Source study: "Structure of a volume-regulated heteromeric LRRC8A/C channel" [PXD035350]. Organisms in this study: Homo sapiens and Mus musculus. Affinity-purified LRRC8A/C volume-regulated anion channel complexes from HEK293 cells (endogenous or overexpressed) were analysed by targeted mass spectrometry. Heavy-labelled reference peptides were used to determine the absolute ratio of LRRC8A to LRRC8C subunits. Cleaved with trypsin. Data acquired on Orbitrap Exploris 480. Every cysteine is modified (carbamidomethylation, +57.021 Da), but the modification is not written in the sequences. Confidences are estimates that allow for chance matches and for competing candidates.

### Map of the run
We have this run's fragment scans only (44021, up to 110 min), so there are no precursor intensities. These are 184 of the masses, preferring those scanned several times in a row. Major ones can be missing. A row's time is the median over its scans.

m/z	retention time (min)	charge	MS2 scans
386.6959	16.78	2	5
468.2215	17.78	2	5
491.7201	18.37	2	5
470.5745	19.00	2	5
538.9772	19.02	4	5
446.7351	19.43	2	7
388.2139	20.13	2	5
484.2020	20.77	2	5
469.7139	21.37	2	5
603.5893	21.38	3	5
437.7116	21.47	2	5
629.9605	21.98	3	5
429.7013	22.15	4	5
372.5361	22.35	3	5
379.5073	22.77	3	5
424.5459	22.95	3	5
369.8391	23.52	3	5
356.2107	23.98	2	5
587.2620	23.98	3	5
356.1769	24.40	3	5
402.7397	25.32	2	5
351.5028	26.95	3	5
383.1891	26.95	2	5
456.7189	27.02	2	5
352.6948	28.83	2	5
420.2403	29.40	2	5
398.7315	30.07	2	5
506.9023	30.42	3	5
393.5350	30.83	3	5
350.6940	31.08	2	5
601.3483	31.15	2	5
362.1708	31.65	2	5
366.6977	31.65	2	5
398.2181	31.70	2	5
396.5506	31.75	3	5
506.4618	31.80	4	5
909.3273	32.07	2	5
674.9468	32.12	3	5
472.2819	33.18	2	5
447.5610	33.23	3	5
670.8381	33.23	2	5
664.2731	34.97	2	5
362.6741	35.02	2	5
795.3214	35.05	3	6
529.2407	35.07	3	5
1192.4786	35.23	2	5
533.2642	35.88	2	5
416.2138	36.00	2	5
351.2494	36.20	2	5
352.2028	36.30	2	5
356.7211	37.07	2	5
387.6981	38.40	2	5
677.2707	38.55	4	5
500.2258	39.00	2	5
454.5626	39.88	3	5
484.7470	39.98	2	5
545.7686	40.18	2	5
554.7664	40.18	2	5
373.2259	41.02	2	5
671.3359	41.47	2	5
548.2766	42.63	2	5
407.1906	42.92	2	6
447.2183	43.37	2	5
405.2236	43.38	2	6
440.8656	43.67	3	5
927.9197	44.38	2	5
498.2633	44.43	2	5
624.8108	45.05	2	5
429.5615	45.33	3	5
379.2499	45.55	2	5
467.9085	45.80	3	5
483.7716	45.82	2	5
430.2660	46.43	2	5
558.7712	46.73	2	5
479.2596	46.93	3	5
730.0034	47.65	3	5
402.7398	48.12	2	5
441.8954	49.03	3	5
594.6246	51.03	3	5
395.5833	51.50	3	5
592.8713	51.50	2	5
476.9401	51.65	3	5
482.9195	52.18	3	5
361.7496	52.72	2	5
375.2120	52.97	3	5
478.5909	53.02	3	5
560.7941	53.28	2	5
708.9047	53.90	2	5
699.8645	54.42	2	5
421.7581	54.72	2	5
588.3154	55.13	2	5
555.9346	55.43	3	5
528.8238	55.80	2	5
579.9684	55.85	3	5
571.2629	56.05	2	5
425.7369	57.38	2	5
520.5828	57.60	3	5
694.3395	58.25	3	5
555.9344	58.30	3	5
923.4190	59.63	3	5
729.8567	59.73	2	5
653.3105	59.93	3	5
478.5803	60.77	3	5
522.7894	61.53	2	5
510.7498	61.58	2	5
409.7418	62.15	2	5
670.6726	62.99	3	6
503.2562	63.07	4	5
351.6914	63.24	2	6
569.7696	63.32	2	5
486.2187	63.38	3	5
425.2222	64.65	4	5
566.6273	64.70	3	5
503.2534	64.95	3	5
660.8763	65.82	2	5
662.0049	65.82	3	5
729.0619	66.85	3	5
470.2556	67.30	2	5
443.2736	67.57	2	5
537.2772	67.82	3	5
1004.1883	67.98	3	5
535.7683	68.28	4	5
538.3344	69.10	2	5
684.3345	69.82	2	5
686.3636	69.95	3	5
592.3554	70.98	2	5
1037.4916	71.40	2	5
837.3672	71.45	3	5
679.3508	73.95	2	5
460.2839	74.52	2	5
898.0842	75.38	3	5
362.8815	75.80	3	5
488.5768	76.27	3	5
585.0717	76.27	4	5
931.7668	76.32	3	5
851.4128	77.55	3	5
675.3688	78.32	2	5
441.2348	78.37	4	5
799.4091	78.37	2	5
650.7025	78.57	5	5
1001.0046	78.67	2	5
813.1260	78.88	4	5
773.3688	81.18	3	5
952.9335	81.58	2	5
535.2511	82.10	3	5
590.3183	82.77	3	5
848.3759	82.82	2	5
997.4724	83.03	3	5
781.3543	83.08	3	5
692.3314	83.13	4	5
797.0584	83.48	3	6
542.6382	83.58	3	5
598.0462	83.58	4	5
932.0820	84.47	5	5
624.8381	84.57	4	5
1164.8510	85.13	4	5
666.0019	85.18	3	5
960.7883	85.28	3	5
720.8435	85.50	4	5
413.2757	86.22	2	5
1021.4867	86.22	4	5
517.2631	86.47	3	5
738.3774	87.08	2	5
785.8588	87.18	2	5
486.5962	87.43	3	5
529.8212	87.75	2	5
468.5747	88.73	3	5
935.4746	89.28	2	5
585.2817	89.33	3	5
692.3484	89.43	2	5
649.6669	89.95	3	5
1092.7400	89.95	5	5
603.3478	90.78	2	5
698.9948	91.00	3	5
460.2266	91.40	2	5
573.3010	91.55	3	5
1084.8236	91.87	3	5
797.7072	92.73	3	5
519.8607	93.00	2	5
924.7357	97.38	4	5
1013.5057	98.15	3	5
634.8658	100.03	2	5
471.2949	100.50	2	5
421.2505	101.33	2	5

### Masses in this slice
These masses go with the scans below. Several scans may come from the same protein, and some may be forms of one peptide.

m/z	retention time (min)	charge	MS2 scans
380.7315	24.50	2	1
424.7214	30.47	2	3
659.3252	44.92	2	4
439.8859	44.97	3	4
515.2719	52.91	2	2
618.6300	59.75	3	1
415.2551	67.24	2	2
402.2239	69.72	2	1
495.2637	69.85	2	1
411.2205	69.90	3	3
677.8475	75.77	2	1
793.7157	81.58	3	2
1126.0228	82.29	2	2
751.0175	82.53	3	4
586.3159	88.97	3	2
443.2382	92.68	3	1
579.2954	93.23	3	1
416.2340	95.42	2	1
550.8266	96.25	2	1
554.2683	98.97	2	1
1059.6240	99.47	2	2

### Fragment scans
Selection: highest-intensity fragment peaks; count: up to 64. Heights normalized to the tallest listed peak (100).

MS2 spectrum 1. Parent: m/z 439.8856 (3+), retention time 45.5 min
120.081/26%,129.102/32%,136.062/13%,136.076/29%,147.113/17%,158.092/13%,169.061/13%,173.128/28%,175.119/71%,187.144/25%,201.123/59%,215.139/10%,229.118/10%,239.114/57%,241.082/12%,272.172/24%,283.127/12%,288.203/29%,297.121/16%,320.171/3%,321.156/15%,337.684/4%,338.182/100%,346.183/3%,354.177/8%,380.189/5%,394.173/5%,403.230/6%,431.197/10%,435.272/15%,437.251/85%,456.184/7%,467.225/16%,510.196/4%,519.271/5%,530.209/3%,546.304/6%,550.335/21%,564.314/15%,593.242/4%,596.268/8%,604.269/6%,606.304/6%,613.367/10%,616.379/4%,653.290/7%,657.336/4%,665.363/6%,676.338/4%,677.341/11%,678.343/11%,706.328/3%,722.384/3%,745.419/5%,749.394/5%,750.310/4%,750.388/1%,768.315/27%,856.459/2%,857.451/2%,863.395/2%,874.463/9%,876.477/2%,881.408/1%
Proposed peptide: THVEEGDIVYR, probability 0.99
Source protein: Volume-regulated anion channel subunit LRRC8A (LRRC8A, Q8IWT6)
Ions assigned: 136.076 [imm Y], 158.092 [y1-NH3], 175.119 [y1], 201.123 [int VE-CO], 229.118 [int VE], 239.114 [b2], 320.171 [b3-H2O], 321.156 [y2-NH3], 338.182 [b3], 437.251 [y3], 467.225 [b4], 550.335 [y4], 596.268 [b5], 653.290 [b6], 665.363 [y5], 722.384 [y6], 750.310 [b7-H2O], 768.315 [b7], 863.395 [b8-H2O], 881.408 [b8]

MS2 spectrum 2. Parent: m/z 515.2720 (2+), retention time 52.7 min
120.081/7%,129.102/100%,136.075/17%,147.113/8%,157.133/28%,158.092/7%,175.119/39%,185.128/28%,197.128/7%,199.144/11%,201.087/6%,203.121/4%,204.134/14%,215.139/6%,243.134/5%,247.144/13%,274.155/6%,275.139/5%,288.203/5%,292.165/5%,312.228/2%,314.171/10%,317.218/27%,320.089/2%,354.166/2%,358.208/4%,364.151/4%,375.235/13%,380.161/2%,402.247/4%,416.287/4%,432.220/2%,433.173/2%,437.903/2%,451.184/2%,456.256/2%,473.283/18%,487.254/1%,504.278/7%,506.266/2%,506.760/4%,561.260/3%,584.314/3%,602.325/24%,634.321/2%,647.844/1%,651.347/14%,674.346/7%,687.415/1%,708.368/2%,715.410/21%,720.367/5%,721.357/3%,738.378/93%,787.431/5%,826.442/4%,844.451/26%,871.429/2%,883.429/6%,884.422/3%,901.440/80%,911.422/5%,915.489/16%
Proposed peptide: KYSFESIR, probability 0.99
Source protein: Volume-regulated anion channel subunit LRRC8A (LRRC8A, Q8IWT6)
Ions assigned: 120.081 [imm F], 136.075 [imm Y], 158.092 [y1-NH3], 175.119 [y1], 274.155 [b2-H2O], 275.139 [b2-NH3], 288.203 [y2], 292.165 [b2], 358.208 [y3-NH3], 364.151 [int SFE], 375.235 [y3], 451.184 [int SFES], 487.254 [y4-NH3], 504.278 [y4], 506.266 [precursor-H2O(2+)], 506.760 [precursor-NH3(2+)], 634.321 [y5-NH3], 651.347 [y5], 720.367 [y6-H2O], 721.357 [y6-NH3], 738.378 [y6], 883.429 [y7-H2O], 884.422 [y7-NH3], 901.440 [y7]
Further peaks fit a co-eluting peptide: LAELEAQVR [z=2] - 185.128 [b2], 314.171 [b3], 402.247 [y3], 473.283 [y4], 602.325 [y5], 715.410 [y6], 844.451 [y7], 915.489 [y8]

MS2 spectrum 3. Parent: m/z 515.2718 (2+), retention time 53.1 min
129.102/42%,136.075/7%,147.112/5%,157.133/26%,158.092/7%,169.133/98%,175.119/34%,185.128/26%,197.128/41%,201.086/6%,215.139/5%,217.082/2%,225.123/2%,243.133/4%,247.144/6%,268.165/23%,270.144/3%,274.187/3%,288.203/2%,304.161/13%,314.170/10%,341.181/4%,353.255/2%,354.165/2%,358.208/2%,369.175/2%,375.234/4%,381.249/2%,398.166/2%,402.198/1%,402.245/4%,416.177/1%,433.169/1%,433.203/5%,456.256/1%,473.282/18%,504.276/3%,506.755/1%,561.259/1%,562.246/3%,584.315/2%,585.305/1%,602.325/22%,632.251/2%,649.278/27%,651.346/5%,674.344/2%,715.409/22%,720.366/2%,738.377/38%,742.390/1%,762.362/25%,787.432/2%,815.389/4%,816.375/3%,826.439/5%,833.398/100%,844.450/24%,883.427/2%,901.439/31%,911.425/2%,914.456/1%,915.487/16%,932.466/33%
Same precursor as scan 2 and at about the same time. Recurring here: that scan's y1, y2, y3, y4, y5, y6 and y7.
Proposed peptide: KYSFESIR, probability 0.99
Source protein: Volume-regulated anion channel subunit LRRC8A (LRRC8A, Q8IWT6)
Ions assigned: 136.075 [imm Y], 158.092 [y1-NH3], 175.119 [y1], 288.203 [y2], 358.208 [y3-NH3], 375.234 [y3], 504.276 [y4], 506.755 [precursor-NH3(2+)], 651.346 [y5], 720.366 [y6-H2O], 738.377 [y6], 883.427 [y7-H2O], 901.439 [y7]
Further peaks fit a co-eluting peptide: LAELEAQVR [z=2] - 185.128 [b2], 274.187 [y2], 314.170 [b3], 402.245 [y3], 473.282 [y4], 602.325 [y5], 715.409 [y6], 844.450 [y7], 915.487 [y8]

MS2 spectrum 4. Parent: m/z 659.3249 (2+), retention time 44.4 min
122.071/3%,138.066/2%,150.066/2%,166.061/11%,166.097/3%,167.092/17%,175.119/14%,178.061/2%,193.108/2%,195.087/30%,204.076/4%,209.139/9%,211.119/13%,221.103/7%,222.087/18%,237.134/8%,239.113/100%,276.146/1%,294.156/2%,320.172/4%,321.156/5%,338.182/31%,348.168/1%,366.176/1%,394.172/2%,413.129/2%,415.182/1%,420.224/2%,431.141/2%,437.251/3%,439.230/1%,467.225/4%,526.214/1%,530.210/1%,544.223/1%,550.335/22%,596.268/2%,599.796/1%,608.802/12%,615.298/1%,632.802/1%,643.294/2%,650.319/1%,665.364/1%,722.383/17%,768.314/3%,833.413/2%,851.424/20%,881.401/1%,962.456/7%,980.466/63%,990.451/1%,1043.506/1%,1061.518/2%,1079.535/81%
Same neutral mass as scan 1, at another charge. Shared peaks include that scan's b5, b7, b8, y1, y3, y4, y5 and y6.
Proposed peptide: THVEEGDIVYR, probability 0.99
Source protein: Volume-regulated anion channel subunit LRRC8A (LRRC8A, Q8IWT6)
Ions assigned: 175.119 [y1], 209.139 [int HV-CO], 211.119 [a2], 221.103 [b2-H2O], 237.134 [int HV], 239.113 [b2], 320.172 [b3-H2O], 321.156 [y2-NH3], 338.182 [b3], 348.168 [int HVE-H2O], 366.176 [int HVE], 415.182 [int VEEG], 420.224 [y3-NH3], 431.141 [int EEGD], 437.251 [y3], 439.230 [a4], 467.225 [b4], 550.335 [y4], 596.268 [b5], 599.796 [y10-H2O(2+)], 608.802 [y10(2+)], 650.319 [precursor-H2O(2+)], 665.364 [y5], 722.383 [y6], 768.314 [b7], 833.413 [y7-H2O], 851.424 [y7], 881.401 [b8], 962.456 [b9-H2O], 980.466 [b9], 1061.518 [y9-H2O], 1079.535 [y9]

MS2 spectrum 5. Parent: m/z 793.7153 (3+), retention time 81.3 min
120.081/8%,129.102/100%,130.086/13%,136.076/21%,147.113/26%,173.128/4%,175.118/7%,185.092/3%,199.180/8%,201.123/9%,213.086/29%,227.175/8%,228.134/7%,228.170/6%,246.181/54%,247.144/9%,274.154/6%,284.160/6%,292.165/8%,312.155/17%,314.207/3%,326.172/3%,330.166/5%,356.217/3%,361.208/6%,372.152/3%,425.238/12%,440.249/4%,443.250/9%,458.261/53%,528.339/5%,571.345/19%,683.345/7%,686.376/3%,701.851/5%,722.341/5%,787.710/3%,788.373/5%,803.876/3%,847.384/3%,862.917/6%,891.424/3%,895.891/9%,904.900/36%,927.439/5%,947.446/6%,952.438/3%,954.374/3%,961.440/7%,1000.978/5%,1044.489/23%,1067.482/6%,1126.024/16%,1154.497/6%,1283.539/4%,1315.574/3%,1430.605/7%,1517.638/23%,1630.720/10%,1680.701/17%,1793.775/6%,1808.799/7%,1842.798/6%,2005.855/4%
Proposed peptide: KYSFESIREESSYSDIPDVK, probability 0.99
Source protein: Volume-regulated anion channel subunit LRRC8A (LRRC8A, Q8IWT6)
Ions assigned: 120.081 [imm F], 129.102 [y1-H2O], 130.086 [y1-NH3], 136.076 [imm Y], 147.113 [y1], 173.128 [int SI-CO], 185.092 [int PD-CO], 201.123 [int SI], 213.086 [int PD], 228.170 [y2-H2O], 246.181 [y2], 274.154 [b2-H2O], 292.165 [b2], 312.155 [int PDV], 326.172 [int DIP], 330.166 [int ESI], 361.208 [y3], 425.238 [int IPDV], 440.249 [y4-H2O], 458.261 [y4], 571.345 [y5], 686.376 [y6], 722.341 [b12(2+)], 787.710 [precursor-H2O(3+)], 803.876 [b13(2+)], 847.384 [b14(2+)], 862.917 [y15(2+)], 895.891 [b15-H2O(2+)], 904.900 [b15(2+)], 927.439 [y16(2+)], 952.438 [b16-H2O(2+)], 961.440 [b16(2+)], 1000.978 [y17(2+)], 1044.489 [y18(2+)], 1067.482 [b18(2+)], 1126.024 [y19(2+)], 1808.799 [b15]

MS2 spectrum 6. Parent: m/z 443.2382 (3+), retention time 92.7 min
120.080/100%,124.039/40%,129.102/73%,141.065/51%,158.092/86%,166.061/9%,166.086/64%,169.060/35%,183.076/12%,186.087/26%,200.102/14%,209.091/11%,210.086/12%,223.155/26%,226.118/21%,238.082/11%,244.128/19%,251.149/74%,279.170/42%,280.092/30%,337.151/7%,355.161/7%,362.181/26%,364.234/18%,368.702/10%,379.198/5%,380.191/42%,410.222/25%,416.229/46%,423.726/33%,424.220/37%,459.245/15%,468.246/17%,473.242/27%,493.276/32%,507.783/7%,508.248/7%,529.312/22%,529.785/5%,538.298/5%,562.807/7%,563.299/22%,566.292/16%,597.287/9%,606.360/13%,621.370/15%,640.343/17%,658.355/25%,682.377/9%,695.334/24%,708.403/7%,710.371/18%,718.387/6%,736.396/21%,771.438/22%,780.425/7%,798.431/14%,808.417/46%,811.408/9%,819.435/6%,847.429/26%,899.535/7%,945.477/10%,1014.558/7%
Proposed peptide: NAQDKLELHLF, probability 0.50; alternatively NAQDKIELHLF, probability 0.50
I/L variants: identical fragment masses.
Source protein: Volume-regulated anion channel subunit LRRC8A (LRRC8A, Q8IWT6) (or a close relative)
Ions assigned (best match): 120.080 [imm F], 158.092 [a2], 166.086 [y1], 169.060 [b2-NH3], 186.087 [b2], 279.170 [y2], 362.181 [int ELH-H2O], 364.234 [int LHL], 380.191 [int ELH], 416.229 [y3], 493.276 [int LELH], 507.783 [y8(2+)], 529.312 [y4], 562.807 [y9-H2O(2+)], 563.299 [y9-NH3(2+)], 640.343 [y5-H2O], 658.355 [y5], 771.438 [y6], 899.535 [y7], 1014.558 [y8]

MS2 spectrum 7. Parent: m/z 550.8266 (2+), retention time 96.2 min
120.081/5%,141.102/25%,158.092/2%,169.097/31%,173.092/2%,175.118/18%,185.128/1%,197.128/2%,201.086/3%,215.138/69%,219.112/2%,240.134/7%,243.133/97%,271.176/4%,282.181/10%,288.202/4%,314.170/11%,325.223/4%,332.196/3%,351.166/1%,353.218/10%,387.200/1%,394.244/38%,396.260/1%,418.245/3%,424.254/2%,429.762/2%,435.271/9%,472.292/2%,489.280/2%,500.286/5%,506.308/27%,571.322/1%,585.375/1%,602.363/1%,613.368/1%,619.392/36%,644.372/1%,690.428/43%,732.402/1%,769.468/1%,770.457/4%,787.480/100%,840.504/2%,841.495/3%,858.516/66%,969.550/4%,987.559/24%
Proposed peptide: IEAPALAFLR, probability 0.99
Source protein: Volume-regulated anion channel subunit LRRC8A (LRRC8A, Q8IWT6)
Ions assigned: 120.081 [imm F], 141.102 [int AP-CO], 158.092 [y1-NH3], 169.097 [int AP], 173.092 [int EA-CO], 175.118 [y1], 185.128 [int AL], 201.086 [int EA], 215.138 [a2], 219.112 [int AF], 240.134 [int APA], 243.133 [b2], 271.176 [y2-NH3], 282.181 [int PAL], 288.202 [y2], 314.170 [b3], 332.196 [int LAF], 353.218 [int APAL], 394.244 [y7(2+)], 418.245 [y3-NH3], 429.762 [y8(2+)], 435.271 [y3], 489.280 [y4-NH3], 500.286 [int PALAF], 506.308 [y4], 602.363 [y5-NH3], 613.368 [int PALAFL], 619.392 [y5], 690.428 [y6], 770.457 [y7-NH3], 787.480 [y7], 841.495 [y8-NH3], 858.516 [y8], 969.550 [y9-H2O], 987.559 [y9]

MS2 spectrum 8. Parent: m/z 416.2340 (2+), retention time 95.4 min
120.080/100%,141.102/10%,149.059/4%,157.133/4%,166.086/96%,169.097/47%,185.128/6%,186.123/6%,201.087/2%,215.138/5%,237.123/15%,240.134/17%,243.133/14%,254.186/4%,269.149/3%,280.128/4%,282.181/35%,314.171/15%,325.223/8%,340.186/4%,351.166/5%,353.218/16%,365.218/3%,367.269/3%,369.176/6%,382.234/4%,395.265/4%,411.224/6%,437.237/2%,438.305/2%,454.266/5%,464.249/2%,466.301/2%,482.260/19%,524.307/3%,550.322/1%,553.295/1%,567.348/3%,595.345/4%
Compared with scan 7, the neutral mass is about 269.19 Da lighter. Shared peaks include that scan's b2 and b3. Moved by the same mass: scan 7's y3 to 166.086 (y1 here), y4 to 237.123 (y2 here).
Proposed peptide: IEAPALAF, probability 0.99
Source protein: Volume-regulated anion channel subunit LRRC8A (LRRC8A, Q8IWT6)
Ions assigned: 120.080 [imm F], 141.102 [int AP-CO], 157.133 [int AL-CO], 166.086 [y1], 169.097 [int AP], 185.128 [int AL], 201.087 [int EA], 215.138 [a2], 237.123 [y2], 240.134 [int APA], 243.133 [b2], 282.181 [int PAL], 314.171 [b3], 353.218 [int APAL], 369.176 [int EAPA], 411.224 [b4], 454.266 [a5], 464.249 [b5-H2O], 482.260 [b5], 567.348 [a6], 595.345 [b6]

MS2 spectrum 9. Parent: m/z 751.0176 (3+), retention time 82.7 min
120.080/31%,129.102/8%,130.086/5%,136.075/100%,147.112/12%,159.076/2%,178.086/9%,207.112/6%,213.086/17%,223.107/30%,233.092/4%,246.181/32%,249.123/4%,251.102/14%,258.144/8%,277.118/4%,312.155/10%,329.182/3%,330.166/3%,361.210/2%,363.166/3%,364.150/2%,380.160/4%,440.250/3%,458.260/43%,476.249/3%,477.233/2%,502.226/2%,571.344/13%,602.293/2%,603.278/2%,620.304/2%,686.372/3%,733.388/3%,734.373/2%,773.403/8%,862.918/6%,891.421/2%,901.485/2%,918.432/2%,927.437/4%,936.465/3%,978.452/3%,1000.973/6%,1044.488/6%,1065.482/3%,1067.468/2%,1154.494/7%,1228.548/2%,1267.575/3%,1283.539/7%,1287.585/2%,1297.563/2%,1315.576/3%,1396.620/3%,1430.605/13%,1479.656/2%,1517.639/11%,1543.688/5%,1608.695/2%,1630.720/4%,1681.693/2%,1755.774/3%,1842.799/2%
Compared with scan 5, the neutral mass is about 128.09 Da lighter. The peaks in common include that scan's y3, y4, y5, y6, y15(2+), y16(2+), y17(2+) and y18(2+).
Proposed peptide: YSFESIREESSYSDIPDVK, probability 0.99
Source protein: Volume-regulated anion channel subunit LRRC8A (LRRC8A, Q8IWT6)
Ions assigned: 120.080 [imm F], 129.102 [y1-H2O], 130.086 [y1-NH3], 136.075 [imm Y], 147.112 [y1], 213.086 [int PD], 223.107 [a2], 233.092 [b2-H2O], 246.181 [y2], 249.123 [int FE-CO], 251.102 [b2], 277.118 [int FE], 312.155 [int PDV], 330.166 [int ESI], 361.210 [y3], 364.150 [int SFE], 380.160 [b3-H2O], 440.250 [y4-H2O], 458.260 [y4], 477.233 [int FESI], 502.226 [int REES], 571.344 [y5], 686.372 [y6], 773.403 [y7], 862.918 [y15(2+)], 918.432 [y16-H2O(2+)], 927.437 [y16(2+)], 936.465 [y8], 1000.973 [y17(2+)], 1044.488 [y18(2+)], 1228.548 [b10], 1287.585 [a11], 1297.563 [b11-H2O], 1315.576 [b11]

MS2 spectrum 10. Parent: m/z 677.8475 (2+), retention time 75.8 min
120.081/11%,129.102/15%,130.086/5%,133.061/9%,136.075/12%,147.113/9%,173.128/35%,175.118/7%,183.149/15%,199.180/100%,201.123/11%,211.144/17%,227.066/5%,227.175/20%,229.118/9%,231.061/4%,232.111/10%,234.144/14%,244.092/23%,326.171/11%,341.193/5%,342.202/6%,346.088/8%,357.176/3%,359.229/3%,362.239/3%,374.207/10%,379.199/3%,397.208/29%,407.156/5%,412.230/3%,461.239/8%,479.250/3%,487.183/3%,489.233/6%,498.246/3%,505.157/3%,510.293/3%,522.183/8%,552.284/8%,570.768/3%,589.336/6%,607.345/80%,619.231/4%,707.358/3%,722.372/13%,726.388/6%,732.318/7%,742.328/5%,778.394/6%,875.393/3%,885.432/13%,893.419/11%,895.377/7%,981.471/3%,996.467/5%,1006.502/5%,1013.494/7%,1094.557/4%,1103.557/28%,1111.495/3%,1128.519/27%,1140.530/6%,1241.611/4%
Proposed peptide: LIDQYDPLYSK, probability 0.99
Source protein: Volume-regulated anion channel subunit LRRC8A (LRRC8A, Q8IWT6)
Ions assigned: 129.102 [y1-H2O], 130.086 [y1-NH3], 136.075 [imm Y], 147.113 [y1], 183.149 [int PL-CO], 199.180 [a2], 201.123 [int ID-CO], 211.144 [int PL], 227.175 [b2], 229.118 [int ID], 234.144 [y2], 244.092 [int DQ], 326.171 [int DPL], 342.202 [b3], 357.176 [int IDQ], 374.207 [int PLY], 379.199 [y3-H2O], 397.208 [y3], 407.156 [int DQY], 461.239 [int PLYS], 489.233 [int YDPL], 498.246 [y8-H2O(2+)], 510.293 [y4], 522.183 [int DQYD], 589.336 [y5-H2O], 607.345 [y5], 722.372 [y6], 885.432 [y7], 996.467 [y8-NH3], 1013.494 [y8], 1111.495 [y9-NH3], 1128.519 [y9], 1241.611 [y10]

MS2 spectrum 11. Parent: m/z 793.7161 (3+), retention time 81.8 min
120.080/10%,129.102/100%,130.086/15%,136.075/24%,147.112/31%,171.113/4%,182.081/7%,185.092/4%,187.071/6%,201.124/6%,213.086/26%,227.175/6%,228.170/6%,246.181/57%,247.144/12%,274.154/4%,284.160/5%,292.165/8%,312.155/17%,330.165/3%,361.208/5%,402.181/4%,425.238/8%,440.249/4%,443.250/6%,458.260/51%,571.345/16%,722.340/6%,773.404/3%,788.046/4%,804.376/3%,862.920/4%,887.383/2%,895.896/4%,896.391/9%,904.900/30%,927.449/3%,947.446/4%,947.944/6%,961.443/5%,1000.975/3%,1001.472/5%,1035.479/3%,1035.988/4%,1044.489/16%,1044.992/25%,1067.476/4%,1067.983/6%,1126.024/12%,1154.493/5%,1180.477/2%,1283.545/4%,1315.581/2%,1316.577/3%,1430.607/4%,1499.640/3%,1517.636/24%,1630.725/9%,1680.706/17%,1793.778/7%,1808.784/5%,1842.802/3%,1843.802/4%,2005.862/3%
The same precursor as scan 5 and at about the same time. Recurring here: scan 5's y2, y3, y4, y5, y15(2+), y17(2+), y18(2+) and y19(2+).
Proposed peptide: KYSFESIREESSYSDIPDVK, probability 0.99
Source protein: Volume-regulated anion channel subunit LRRC8A (LRRC8A, Q8IWT6)
Ions assigned: 120.080 [imm F], 129.102 [y1-H2O], 130.086 [y1-NH3], 136.075 [imm Y], 147.112 [y1], 185.092 [int PD-CO], 201.124 [int SI], 213.086 [int PD], 228.170 [y2-H2O], 246.181 [y2], 274.154 [b2-H2O], 292.165 [b2], 312.155 [int PDV], 330.165 [int ESI], 361.208 [y3], 425.238 [int IPDV], 440.249 [y4-H2O], 458.260 [y4], 571.345 [y5], 722.340 [b12(2+)], 773.404 [y7], 788.046 [precursor-NH3(3+)], 862.920 [y15(2+)], 895.896 [b15-H2O(2+)], 896.391 [b15-NH3(2+)], 904.900 [b15(2+)], 961.443 [b16(2+)], 1000.975 [y17(2+)], 1001.472 [y17(2+) M+1], 1035.479 [y18-H2O(2+)], 1035.988 [y18-H2O(2+) M+1], 1044.489 [y18(2+)], 1044.992 [y18(2+) M+1], 1067.476 [b18(2+)], 1067.983 [b18(2+) M+1], 1126.024 [y19(2+)], 1808.784 [b15]

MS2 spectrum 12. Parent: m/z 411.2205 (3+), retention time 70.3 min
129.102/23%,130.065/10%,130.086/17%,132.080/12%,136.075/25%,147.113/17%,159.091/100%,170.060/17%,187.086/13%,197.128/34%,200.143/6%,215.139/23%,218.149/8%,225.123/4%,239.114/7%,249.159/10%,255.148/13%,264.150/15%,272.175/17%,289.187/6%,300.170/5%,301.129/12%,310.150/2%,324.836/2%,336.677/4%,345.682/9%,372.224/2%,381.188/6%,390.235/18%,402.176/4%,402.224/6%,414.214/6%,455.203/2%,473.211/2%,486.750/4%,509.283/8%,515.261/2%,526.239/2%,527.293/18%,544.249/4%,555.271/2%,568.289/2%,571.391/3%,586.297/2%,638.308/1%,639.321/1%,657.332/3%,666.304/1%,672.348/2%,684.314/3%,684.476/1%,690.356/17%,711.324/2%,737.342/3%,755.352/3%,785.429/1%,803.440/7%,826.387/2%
Proposed peptide: ELWLYHTAAK, probability 0.99
Source protein: Volume-regulated anion channel subunit LRRC8A (LRRC8A, Q8IWT6)
Ions assigned: 129.102 [y1-H2O], 130.086 [y1-NH3], 136.075 [imm Y], 147.113 [y1], 159.091 [imm W], 215.139 [a2], 218.149 [y2], 225.123 [b2-H2O], 239.114 [int HT], 255.148 [y5-H2O(2+)], 264.150 [y5(2+)], 272.175 [int LW-CO], 289.187 [y3], 300.170 [int LW], 301.129 [int YH], 310.150 [int HTA], 336.677 [y6-H2O(2+)], 345.682 [y6(2+)], 372.224 [y4-H2O], 381.188 [int HTAA], 390.235 [y4], 402.176 [int YHT], 402.224 [y7(2+)], 414.214 [int LYH], 473.211 [int YHTA], 486.750 [y8-NH3(2+)], 509.283 [y5-H2O], 515.261 [int LYHT], 527.293 [y5], 672.348 [y6-H2O], 690.356 [y6], 785.429 [y7-H2O], 803.440 [y7]

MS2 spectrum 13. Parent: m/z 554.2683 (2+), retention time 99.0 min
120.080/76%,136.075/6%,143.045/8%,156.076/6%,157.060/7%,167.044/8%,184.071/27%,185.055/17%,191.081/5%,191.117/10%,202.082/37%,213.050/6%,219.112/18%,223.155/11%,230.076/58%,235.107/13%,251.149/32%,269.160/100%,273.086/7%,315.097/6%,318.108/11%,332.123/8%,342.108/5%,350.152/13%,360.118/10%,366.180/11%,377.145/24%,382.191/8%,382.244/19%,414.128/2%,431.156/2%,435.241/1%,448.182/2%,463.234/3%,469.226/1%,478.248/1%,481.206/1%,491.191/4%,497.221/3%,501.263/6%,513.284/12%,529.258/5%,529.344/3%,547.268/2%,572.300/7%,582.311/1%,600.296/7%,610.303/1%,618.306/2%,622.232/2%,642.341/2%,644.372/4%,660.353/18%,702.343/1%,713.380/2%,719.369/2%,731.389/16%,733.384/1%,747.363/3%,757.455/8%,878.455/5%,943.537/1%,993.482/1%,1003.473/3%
Proposed peptide: NDFAFMLHL, probability 0.99
Source protein: Volume-regulated anion channel subunit LRRC8A (LRRC8A, Q8IWT6) (or a close relative)
Ions assigned: 120.080 [imm F], 191.117 [int FA-CO], 202.082 [a2], 213.050 [b2-NH3], 219.112 [int FA], 230.076 [b2], 251.149 [y2-H2O], 269.160 [y2], 350.152 [int AFM], 360.118 [b3-NH3], 366.180 [int FAF], 377.145 [b3], 382.191 [int MLH], 382.244 [y3], 431.156 [b4-NH3], 448.182 [b4], 463.234 [int AFML], 481.206 [int DFAF], 497.221 [int FAFM], 513.284 [y4], 529.258 [int FMLH], 660.353 [y5], 731.389 [y6], 878.455 [y7], 993.482 [y8]

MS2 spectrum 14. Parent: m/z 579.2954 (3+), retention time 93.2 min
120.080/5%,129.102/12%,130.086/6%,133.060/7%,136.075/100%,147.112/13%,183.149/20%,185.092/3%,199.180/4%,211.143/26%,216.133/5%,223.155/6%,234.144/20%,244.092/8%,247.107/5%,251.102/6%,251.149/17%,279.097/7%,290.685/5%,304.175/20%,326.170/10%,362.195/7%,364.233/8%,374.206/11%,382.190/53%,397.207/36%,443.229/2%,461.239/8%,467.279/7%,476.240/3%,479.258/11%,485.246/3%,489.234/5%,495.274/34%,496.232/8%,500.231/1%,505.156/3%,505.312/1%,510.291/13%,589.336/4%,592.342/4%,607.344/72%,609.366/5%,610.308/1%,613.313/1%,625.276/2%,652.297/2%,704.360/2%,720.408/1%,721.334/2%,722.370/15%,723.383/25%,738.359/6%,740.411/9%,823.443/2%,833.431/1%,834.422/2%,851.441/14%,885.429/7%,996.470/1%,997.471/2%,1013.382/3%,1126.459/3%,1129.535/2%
Compared with scan 10, this peptide measures about 381.18 Da heavier. Shared peaks include that scan's y1, y2, y3, y4, y5, y6 and y7. Shifted by that mass: that scan's b3 to 723.383 (b6 here).
Proposed peptide: MLHLIDQYDPLYSK, probability 0.99
Source protein: Volume-regulated anion channel subunit LRRC8A (LRRC8A, Q8IWT6)
Ions assigned: 129.102 [y1-H2O], 130.086 [y1-NH3], 136.075 [imm Y], 147.112 [y1], 183.149 [int PL-CO], 211.143 [int PL], 216.133 [y2-H2O], 223.155 [int LH-CO], 234.144 [y2], 244.092 [int DQ], 251.102 [int YS], 251.149 [int LH], 279.097 [int YD], 304.175 [y5(2+)], 326.170 [int DPL], 362.195 [b6(2+)], 364.233 [int LHL], 374.206 [int PLY], 382.190 [b3], 397.207 [y3], 461.239 [int PLYS], 467.279 [a4], 479.258 [int HLID], 489.234 [int YDPL], 495.274 [b4], 510.291 [y4], 589.336 [y5-H2O], 607.344 [y5], 704.360 [y6-H2O], 722.370 [y6], 723.383 [b6], 823.443 [a7], 833.431 [b7-H2O], 834.422 [b7-NH3], 851.441 [b7], 885.429 [y7], 996.470 [y8-NH3], 997.471 [b8-NH3], 1129.535 [b9]

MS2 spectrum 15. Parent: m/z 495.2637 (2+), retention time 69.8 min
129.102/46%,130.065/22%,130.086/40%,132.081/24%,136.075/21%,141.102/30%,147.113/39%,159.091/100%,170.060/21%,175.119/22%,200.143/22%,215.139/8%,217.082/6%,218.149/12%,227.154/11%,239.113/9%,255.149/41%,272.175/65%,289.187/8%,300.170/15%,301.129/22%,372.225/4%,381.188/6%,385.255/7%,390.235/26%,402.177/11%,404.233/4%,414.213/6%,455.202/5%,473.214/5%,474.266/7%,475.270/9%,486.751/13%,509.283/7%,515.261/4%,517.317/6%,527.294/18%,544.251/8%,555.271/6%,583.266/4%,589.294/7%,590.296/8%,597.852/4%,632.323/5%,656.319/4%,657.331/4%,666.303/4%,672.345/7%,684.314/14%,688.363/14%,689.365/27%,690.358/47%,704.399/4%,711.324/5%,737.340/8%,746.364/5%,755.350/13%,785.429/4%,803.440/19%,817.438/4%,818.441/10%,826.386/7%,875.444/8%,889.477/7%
Against scan 12, the neutral mass is about 242.13 Da lighter. Shared peaks include that scan's y1, y2, y3, y4, y5, y6 and y7.
Proposed peptide: WLYHTAAK, probability 0.99
Source protein: Volume-regulated anion channel subunit LRRC8A (LRRC8A, Q8IWT6)
Ions assigned: 129.102 [y1-H2O], 130.086 [y1-NH3], 136.075 [imm Y], 147.113 [y1], 159.091 [imm W], 218.149 [y2], 239.113 [int HT], 272.175 [a2], 289.187 [y3], 300.170 [b2], 301.129 [int YH], 372.225 [y4-H2O], 381.188 [int HTAA], 390.235 [y4], 402.177 [int YHT], 414.213 [int LYH], 473.214 [int YHTA], 486.751 [precursor-NH3(2+)], 509.283 [y5-H2O], 515.261 [int LYHT], 527.294 [y5], 672.345 [y6-H2O], 690.358 [y6], 785.429 [y7-H2O], 803.440 [y7]

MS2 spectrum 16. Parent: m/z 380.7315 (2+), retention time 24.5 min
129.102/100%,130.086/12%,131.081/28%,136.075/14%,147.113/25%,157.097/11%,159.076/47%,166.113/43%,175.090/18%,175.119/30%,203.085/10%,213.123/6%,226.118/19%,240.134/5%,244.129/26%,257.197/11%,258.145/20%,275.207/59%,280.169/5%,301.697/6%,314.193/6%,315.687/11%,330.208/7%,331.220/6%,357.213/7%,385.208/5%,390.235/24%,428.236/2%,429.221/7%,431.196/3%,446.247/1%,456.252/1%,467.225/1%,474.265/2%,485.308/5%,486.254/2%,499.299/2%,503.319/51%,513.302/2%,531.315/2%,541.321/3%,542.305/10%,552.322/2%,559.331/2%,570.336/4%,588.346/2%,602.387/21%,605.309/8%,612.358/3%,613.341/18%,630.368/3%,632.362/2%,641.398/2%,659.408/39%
Proposed peptide: TGVLDKK, probability 0.99
Source protein: Volume-regulated anion channel subunit LRRC8A (LRRC8A, Q8IWT6)
Ions assigned: 129.102 [y1-H2O], 130.086 [y1-NH3], 131.081 [a2], 147.113 [y1], 157.097 [int GV], 159.076 [b2], 240.134 [b3-H2O], 244.129 [int DK], 257.197 [y2-H2O], 258.145 [b3], 275.207 [y2], 301.697 [y5(2+)], 330.208 [y6(2+)], 357.213 [int LDK], 385.208 [int GVLD], 390.235 [y3], 485.308 [y4-H2O], 486.254 [b5], 503.319 [y4], 602.387 [y5], 641.398 [y6-H2O], 659.408 [y6]

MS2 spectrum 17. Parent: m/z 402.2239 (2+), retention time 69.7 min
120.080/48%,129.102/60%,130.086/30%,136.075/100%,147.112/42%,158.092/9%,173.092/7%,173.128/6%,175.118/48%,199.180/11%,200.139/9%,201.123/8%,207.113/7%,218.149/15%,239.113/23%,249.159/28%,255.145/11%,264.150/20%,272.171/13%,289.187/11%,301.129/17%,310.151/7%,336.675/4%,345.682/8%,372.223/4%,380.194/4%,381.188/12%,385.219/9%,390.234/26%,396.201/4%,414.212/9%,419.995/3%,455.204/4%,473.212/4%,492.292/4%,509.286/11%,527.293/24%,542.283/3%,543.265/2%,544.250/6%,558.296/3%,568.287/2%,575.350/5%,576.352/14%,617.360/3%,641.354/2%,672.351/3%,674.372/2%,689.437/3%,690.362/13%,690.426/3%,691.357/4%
Against scan 15, this peptide measures about 186.08 Da lighter. The peaks in common include that scan's y1, y2, y3, y4, y5 and y6.
Proposed peptide: LYHTAAK, probability 0.99
Source protein: Volume-regulated anion channel subunit LRRC8A (LRRC8A, Q8IWT6)
Ions assigned: 129.102 [y1-H2O], 130.086 [y1-NH3], 136.075 [imm Y], 147.112 [y1], 173.092 [int TA], 200.139 [y2-H2O], 201.123 [y2-NH3], 218.149 [y2], 239.113 [int HT], 249.159 [a2], 255.145 [y5-H2O(2+)], 264.150 [y5(2+)], 289.187 [y3], 301.129 [int YH], 310.151 [int HTA], 336.675 [y6-H2O(2+)], 345.682 [y6(2+)], 372.223 [y4-H2O], 381.188 [int HTAA], 390.234 [y4], 396.201 [b3-H2O], 414.212 [b3], 473.212 [int YHTA], 509.286 [y5-H2O], 527.293 [y5], 568.287 [b5-H2O], 672.351 [y6-H2O], 690.362 [y6]

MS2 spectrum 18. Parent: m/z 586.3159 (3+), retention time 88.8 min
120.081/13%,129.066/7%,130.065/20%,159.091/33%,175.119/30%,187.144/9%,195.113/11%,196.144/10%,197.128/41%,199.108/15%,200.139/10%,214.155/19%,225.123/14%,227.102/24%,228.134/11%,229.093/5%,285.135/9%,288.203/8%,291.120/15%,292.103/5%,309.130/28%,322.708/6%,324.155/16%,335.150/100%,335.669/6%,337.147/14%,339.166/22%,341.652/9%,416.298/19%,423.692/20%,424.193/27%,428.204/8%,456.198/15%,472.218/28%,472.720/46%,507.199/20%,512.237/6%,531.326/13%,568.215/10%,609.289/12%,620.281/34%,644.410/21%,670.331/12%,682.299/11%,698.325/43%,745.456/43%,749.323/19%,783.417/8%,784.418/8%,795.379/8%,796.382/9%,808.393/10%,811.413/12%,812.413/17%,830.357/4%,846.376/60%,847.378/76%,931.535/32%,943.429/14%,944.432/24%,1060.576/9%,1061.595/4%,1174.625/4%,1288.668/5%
Proposed peptide: QLNLNNEWTLDKLR, probability 0.99
Source protein: Volume-regulated anion channel subunit LRRC8A (LRRC8A, Q8IWT6)
Ions assigned: 159.091 [imm W], 175.119 [y1], 200.139 [y3-NH3(2+)], 214.155 [a2], 225.123 [b2-NH3], 288.203 [y2], 322.708 [y5(2+)], 339.166 [b3-NH3], 416.298 [y3], 531.326 [y4], 644.410 [y5], 745.456 [y6], 808.393 [b7-H2O], 931.535 [y7], 1060.576 [y8], 1174.625 [y9], 1288.668 [y10]
Further peaks fit a co-eluting peptide: GNHFEILPPELGDCR [z=3] - 309.130 [b3], 335.150 [y2], 456.198 [b4], 507.199 [y4], 620.281 [y5], 698.325 [b6], 749.323 [y6], 811.413 [b7], 846.376 [y7], 943.429 [y8]

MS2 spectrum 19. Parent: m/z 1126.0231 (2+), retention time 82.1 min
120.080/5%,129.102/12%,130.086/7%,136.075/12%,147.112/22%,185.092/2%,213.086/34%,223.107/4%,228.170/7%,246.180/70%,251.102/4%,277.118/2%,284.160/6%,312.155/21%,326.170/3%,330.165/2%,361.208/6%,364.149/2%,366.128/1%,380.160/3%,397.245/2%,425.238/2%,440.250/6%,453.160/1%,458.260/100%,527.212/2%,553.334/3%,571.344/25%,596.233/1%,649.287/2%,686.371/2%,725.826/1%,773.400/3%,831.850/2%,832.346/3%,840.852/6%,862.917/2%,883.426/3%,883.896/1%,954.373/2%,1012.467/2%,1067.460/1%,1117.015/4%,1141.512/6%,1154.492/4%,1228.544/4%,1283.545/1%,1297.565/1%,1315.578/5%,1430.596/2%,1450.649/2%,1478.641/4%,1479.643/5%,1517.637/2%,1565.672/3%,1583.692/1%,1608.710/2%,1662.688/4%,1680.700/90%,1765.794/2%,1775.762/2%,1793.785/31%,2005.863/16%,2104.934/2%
Same neutral mass as scan 9, in a different charge state. The peaks in common include that scan's y1, y2, y3, y4, y5, y6, y7 and y15(2+).
Proposed peptide: YSFESIREESSYSDIPDVK, probability 0.99
Source protein: Volume-regulated anion channel subunit LRRC8A (LRRC8A, Q8IWT6)
Ions assigned: 120.080 [imm F], 129.102 [y1-H2O], 130.086 [y1-NH3], 136.075 [imm Y], 147.112 [y1], 185.092 [int PD-CO], 213.086 [int PD], 223.107 [a2], 228.170 [y2-H2O], 246.180 [y2], 251.102 [b2], 277.118 [int FE], 312.155 [int PDV], 326.170 [int DIP], 330.165 [int ESI], 361.208 [y3], 364.149 [int SFE], 366.128 [int YSD], 380.160 [b3-H2O], 425.238 [int IPDV], 440.250 [y4-H2O], 453.160 [int SYSD], 458.260 [y4], 527.212 [b4], 553.334 [y5-H2O], 571.344 [y5], 596.233 [b5-H2O], 649.287 [b11-H2O(2+)], 686.371 [y6], 773.400 [y7], 831.850 [b14-H2O(2+)], 832.346 [b14-NH3(2+)], 840.852 [b14(2+)], 862.917 [y15(2+)], 883.426 [b7], 1012.467 [b8], 1117.015 [precursor-H2O(2+)], 1141.512 [b9], 1228.544 [b10], 1297.565 [b11-H2O], 1315.578 [b11], 1450.649 [a12], 1478.641 [b12], 1479.643 [b12 M+1], 1565.672 [b13], 1662.688 [b14-H2O], 1680.700 [b14], 1765.794 [a15], 1775.762 [b15-H2O], 1793.785 [b15], 2005.863 [b17], 2104.934 [b18]

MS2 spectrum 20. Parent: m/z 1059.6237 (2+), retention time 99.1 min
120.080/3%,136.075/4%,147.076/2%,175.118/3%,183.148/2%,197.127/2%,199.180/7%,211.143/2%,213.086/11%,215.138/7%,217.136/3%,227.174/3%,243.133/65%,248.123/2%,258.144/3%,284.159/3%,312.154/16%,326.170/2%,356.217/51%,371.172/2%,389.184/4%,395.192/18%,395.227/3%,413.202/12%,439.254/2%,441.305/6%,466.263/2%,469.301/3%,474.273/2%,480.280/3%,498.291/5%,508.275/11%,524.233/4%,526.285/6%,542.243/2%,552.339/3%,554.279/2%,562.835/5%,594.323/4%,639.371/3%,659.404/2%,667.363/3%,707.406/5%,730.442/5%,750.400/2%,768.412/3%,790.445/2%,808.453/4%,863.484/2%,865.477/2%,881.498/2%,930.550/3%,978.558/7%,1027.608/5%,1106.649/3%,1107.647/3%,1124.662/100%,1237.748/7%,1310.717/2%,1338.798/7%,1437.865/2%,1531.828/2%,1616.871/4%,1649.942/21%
Proposed peptide: LELIPDVTIPPSIAQLTGLK, probability 0.99
Source protein: Volume-regulated anion channel subunit LRRC8A (LRRC8A, Q8IWT6)
Ions assigned: 183.148 [int IP-CO], 199.180 [int LI-CO], 211.143 [int IP], 213.086 [int PD], 215.138 [a2], 227.174 [int LI], 243.133 [b2], 312.154 [int PDV], 326.170 [int IPD], 356.217 [b3], 395.227 [int IPPS], 413.202 [int PDVT], 439.254 [int LIPD], 441.305 [a4], 466.263 [int PPSIA], 469.301 [b4], 526.285 [int PDVTI], 562.835 [y11(2+)], 594.323 [int PPSIAQ], 659.404 [y6], 730.442 [y7], 863.484 [b8-H2O], 881.498 [b8], 930.550 [y9], 1027.608 [y10], 1106.649 [y11-H2O], 1107.647 [y11-NH3], 1124.662 [y11], 1237.748 [y12], 1338.798 [y13], 1437.865 [y14], 1649.942 [y16]

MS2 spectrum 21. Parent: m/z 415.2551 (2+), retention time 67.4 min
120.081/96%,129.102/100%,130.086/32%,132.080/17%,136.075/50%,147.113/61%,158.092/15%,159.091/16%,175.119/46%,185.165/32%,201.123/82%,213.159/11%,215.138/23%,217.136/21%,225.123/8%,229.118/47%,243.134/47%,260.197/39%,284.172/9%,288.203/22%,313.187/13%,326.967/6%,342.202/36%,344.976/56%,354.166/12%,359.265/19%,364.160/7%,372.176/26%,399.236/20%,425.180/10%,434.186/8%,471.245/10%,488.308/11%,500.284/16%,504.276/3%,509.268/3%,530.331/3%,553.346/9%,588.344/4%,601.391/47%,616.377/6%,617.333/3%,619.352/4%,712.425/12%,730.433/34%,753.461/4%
Proposed peptide: VELEVLK, probability 0.99
Source protein: Volume-regulated anion channel subunit LRRC8A (LRRC8A, Q8IWT6) (or a close relative)
Ions assigned: 129.102 [y1-H2O], 130.086 [y1-NH3], 147.113 [y1], 201.123 [a2], 229.118 [b2], 260.197 [y2], 342.202 [b3], 354.166 [int ELE-H2O], 359.265 [y3], 372.176 [int ELE], 471.245 [b4], 488.308 [y4], 601.391 [y5], 712.425 [y6-H2O], 730.433 [y6]

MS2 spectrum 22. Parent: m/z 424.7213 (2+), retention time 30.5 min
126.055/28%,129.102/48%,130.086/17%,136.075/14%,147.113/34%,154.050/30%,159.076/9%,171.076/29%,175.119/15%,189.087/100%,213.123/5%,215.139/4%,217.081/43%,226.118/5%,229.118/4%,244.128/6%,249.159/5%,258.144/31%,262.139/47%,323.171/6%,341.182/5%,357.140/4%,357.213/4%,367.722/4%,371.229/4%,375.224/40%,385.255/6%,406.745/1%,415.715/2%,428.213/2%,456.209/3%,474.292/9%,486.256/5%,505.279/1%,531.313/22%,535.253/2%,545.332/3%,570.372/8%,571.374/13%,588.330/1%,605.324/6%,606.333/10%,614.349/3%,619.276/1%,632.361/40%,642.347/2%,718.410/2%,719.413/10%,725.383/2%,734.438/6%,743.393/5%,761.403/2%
Proposed peptide: SETGVLDK, probability 0.99
Source protein: Volume-regulated anion channel subunit LRRC8A (LRRC8A, Q8IWT6)
Ions assigned: 129.102 [y1-H2O], 130.086 [y1-NH3], 147.113 [y1], 159.076 [int TG], 189.087 [a2], 217.081 [b2], 229.118 [int LD], 244.128 [y2-H2O], 258.144 [int TGV], 262.139 [y2], 357.140 [b4-H2O], 357.213 [y3-H2O], 371.229 [int TGVL], 375.224 [y3], 415.715 [precursor-H2O(2+)], 456.209 [b5-H2O], 474.292 [y4], 531.313 [y5], 614.349 [y6-H2O], 632.361 [y6], 743.393 [y7-H2O], 761.403 [y7]

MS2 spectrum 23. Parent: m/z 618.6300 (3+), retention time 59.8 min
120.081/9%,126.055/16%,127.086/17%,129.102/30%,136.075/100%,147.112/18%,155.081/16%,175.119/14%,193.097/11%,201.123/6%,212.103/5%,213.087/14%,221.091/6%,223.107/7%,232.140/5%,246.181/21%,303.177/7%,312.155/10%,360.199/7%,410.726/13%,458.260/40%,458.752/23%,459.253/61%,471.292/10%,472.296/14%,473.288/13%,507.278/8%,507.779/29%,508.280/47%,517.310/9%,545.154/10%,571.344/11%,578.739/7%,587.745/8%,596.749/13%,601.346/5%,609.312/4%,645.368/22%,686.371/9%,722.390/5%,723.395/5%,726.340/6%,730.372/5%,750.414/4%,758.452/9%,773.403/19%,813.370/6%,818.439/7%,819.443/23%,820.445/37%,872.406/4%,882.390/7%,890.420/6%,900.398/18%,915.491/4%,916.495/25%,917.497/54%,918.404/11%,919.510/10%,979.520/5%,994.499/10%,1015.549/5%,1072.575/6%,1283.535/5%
Relative to scan 9, this peptide measures about 397.16 Da lighter. The peaks in common include scan 9's y1, y2, y4, y5, y6 and y7.
Proposed peptide: ESIREESSYSDIPDVK, probability 0.90
Source protein: Volume-regulated anion channel subunit LRRC8A (LRRC8A, Q8IWT6)
Ions assigned: 129.102 [y1-H2O], 136.075 [imm Y], 147.112 [y1], 246.181 [y2], 312.155 [b3-H2O], 458.260 [y4], 571.344 [y5], 686.371 [y6], 726.340 [b6-H2O], 773.403 [y7], 813.370 [b7-H2O], 900.398 [b8-H2O], 1283.535 [b11]

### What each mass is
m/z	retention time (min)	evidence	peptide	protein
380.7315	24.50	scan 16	TGVLDKK	LRRC8A
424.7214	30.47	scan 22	SETGVLDK	LRRC8A
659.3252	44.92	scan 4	THVEEGDIVYR	LRRC8A
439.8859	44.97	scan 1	THVEEGDIVYR	LRRC8A
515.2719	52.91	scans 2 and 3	KYSFESIR	LRRC8A
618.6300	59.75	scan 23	ESIREESSYSDIPDVK	LRRC8A
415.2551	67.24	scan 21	VELEVLK	LRRC8A (or a close relative)
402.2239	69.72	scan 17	LYHTAAK	LRRC8A
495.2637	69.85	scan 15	WLYHTAAK	LRRC8A
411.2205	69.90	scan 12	ELWLYHTAAK	LRRC8A
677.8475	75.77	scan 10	LIDQYDPLYSK	LRRC8A
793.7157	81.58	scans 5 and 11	KYSFESIREESSYSDIPDVK	LRRC8A
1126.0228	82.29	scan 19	YSFESIREESSYSDIPDVK	LRRC8A
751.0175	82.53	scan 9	YSFESIREESSYSDIPDVK	LRRC8A
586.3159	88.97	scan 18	QLNLNNEWTLDKLR	LRRC8A
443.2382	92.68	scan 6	NAQDKLELHLF (I or L uncertain)	LRRC8A (or a close relative)
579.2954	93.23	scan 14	MLHLIDQYDPLYSK	LRRC8A
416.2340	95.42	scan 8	IEAPALAF	LRRC8A
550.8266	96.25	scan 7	IEAPALAFLR	LRRC8A
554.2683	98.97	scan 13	NDFAFMLHL	LRRC8A (or a close relative)
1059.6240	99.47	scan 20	LELIPDVTIPPSIAQLTGLK	LRRC8A

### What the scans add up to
- Scans 1, 2, 3, 4, 5, 6, 7, 8, 9, 10, 11, 12, 13, 14, 15, 16, 17, 18, 19, 20, 21, 22 and 23: 19 peptides of Volume-regulated anion channel subunit LRRC8A (LRRC8A, Q8IWT6). These scans cover residues 227-235, 252-262, 350-388, 404-417, 423-433 and 446-492 of its 810 residues. 3 of the peptides could also come from a close relative.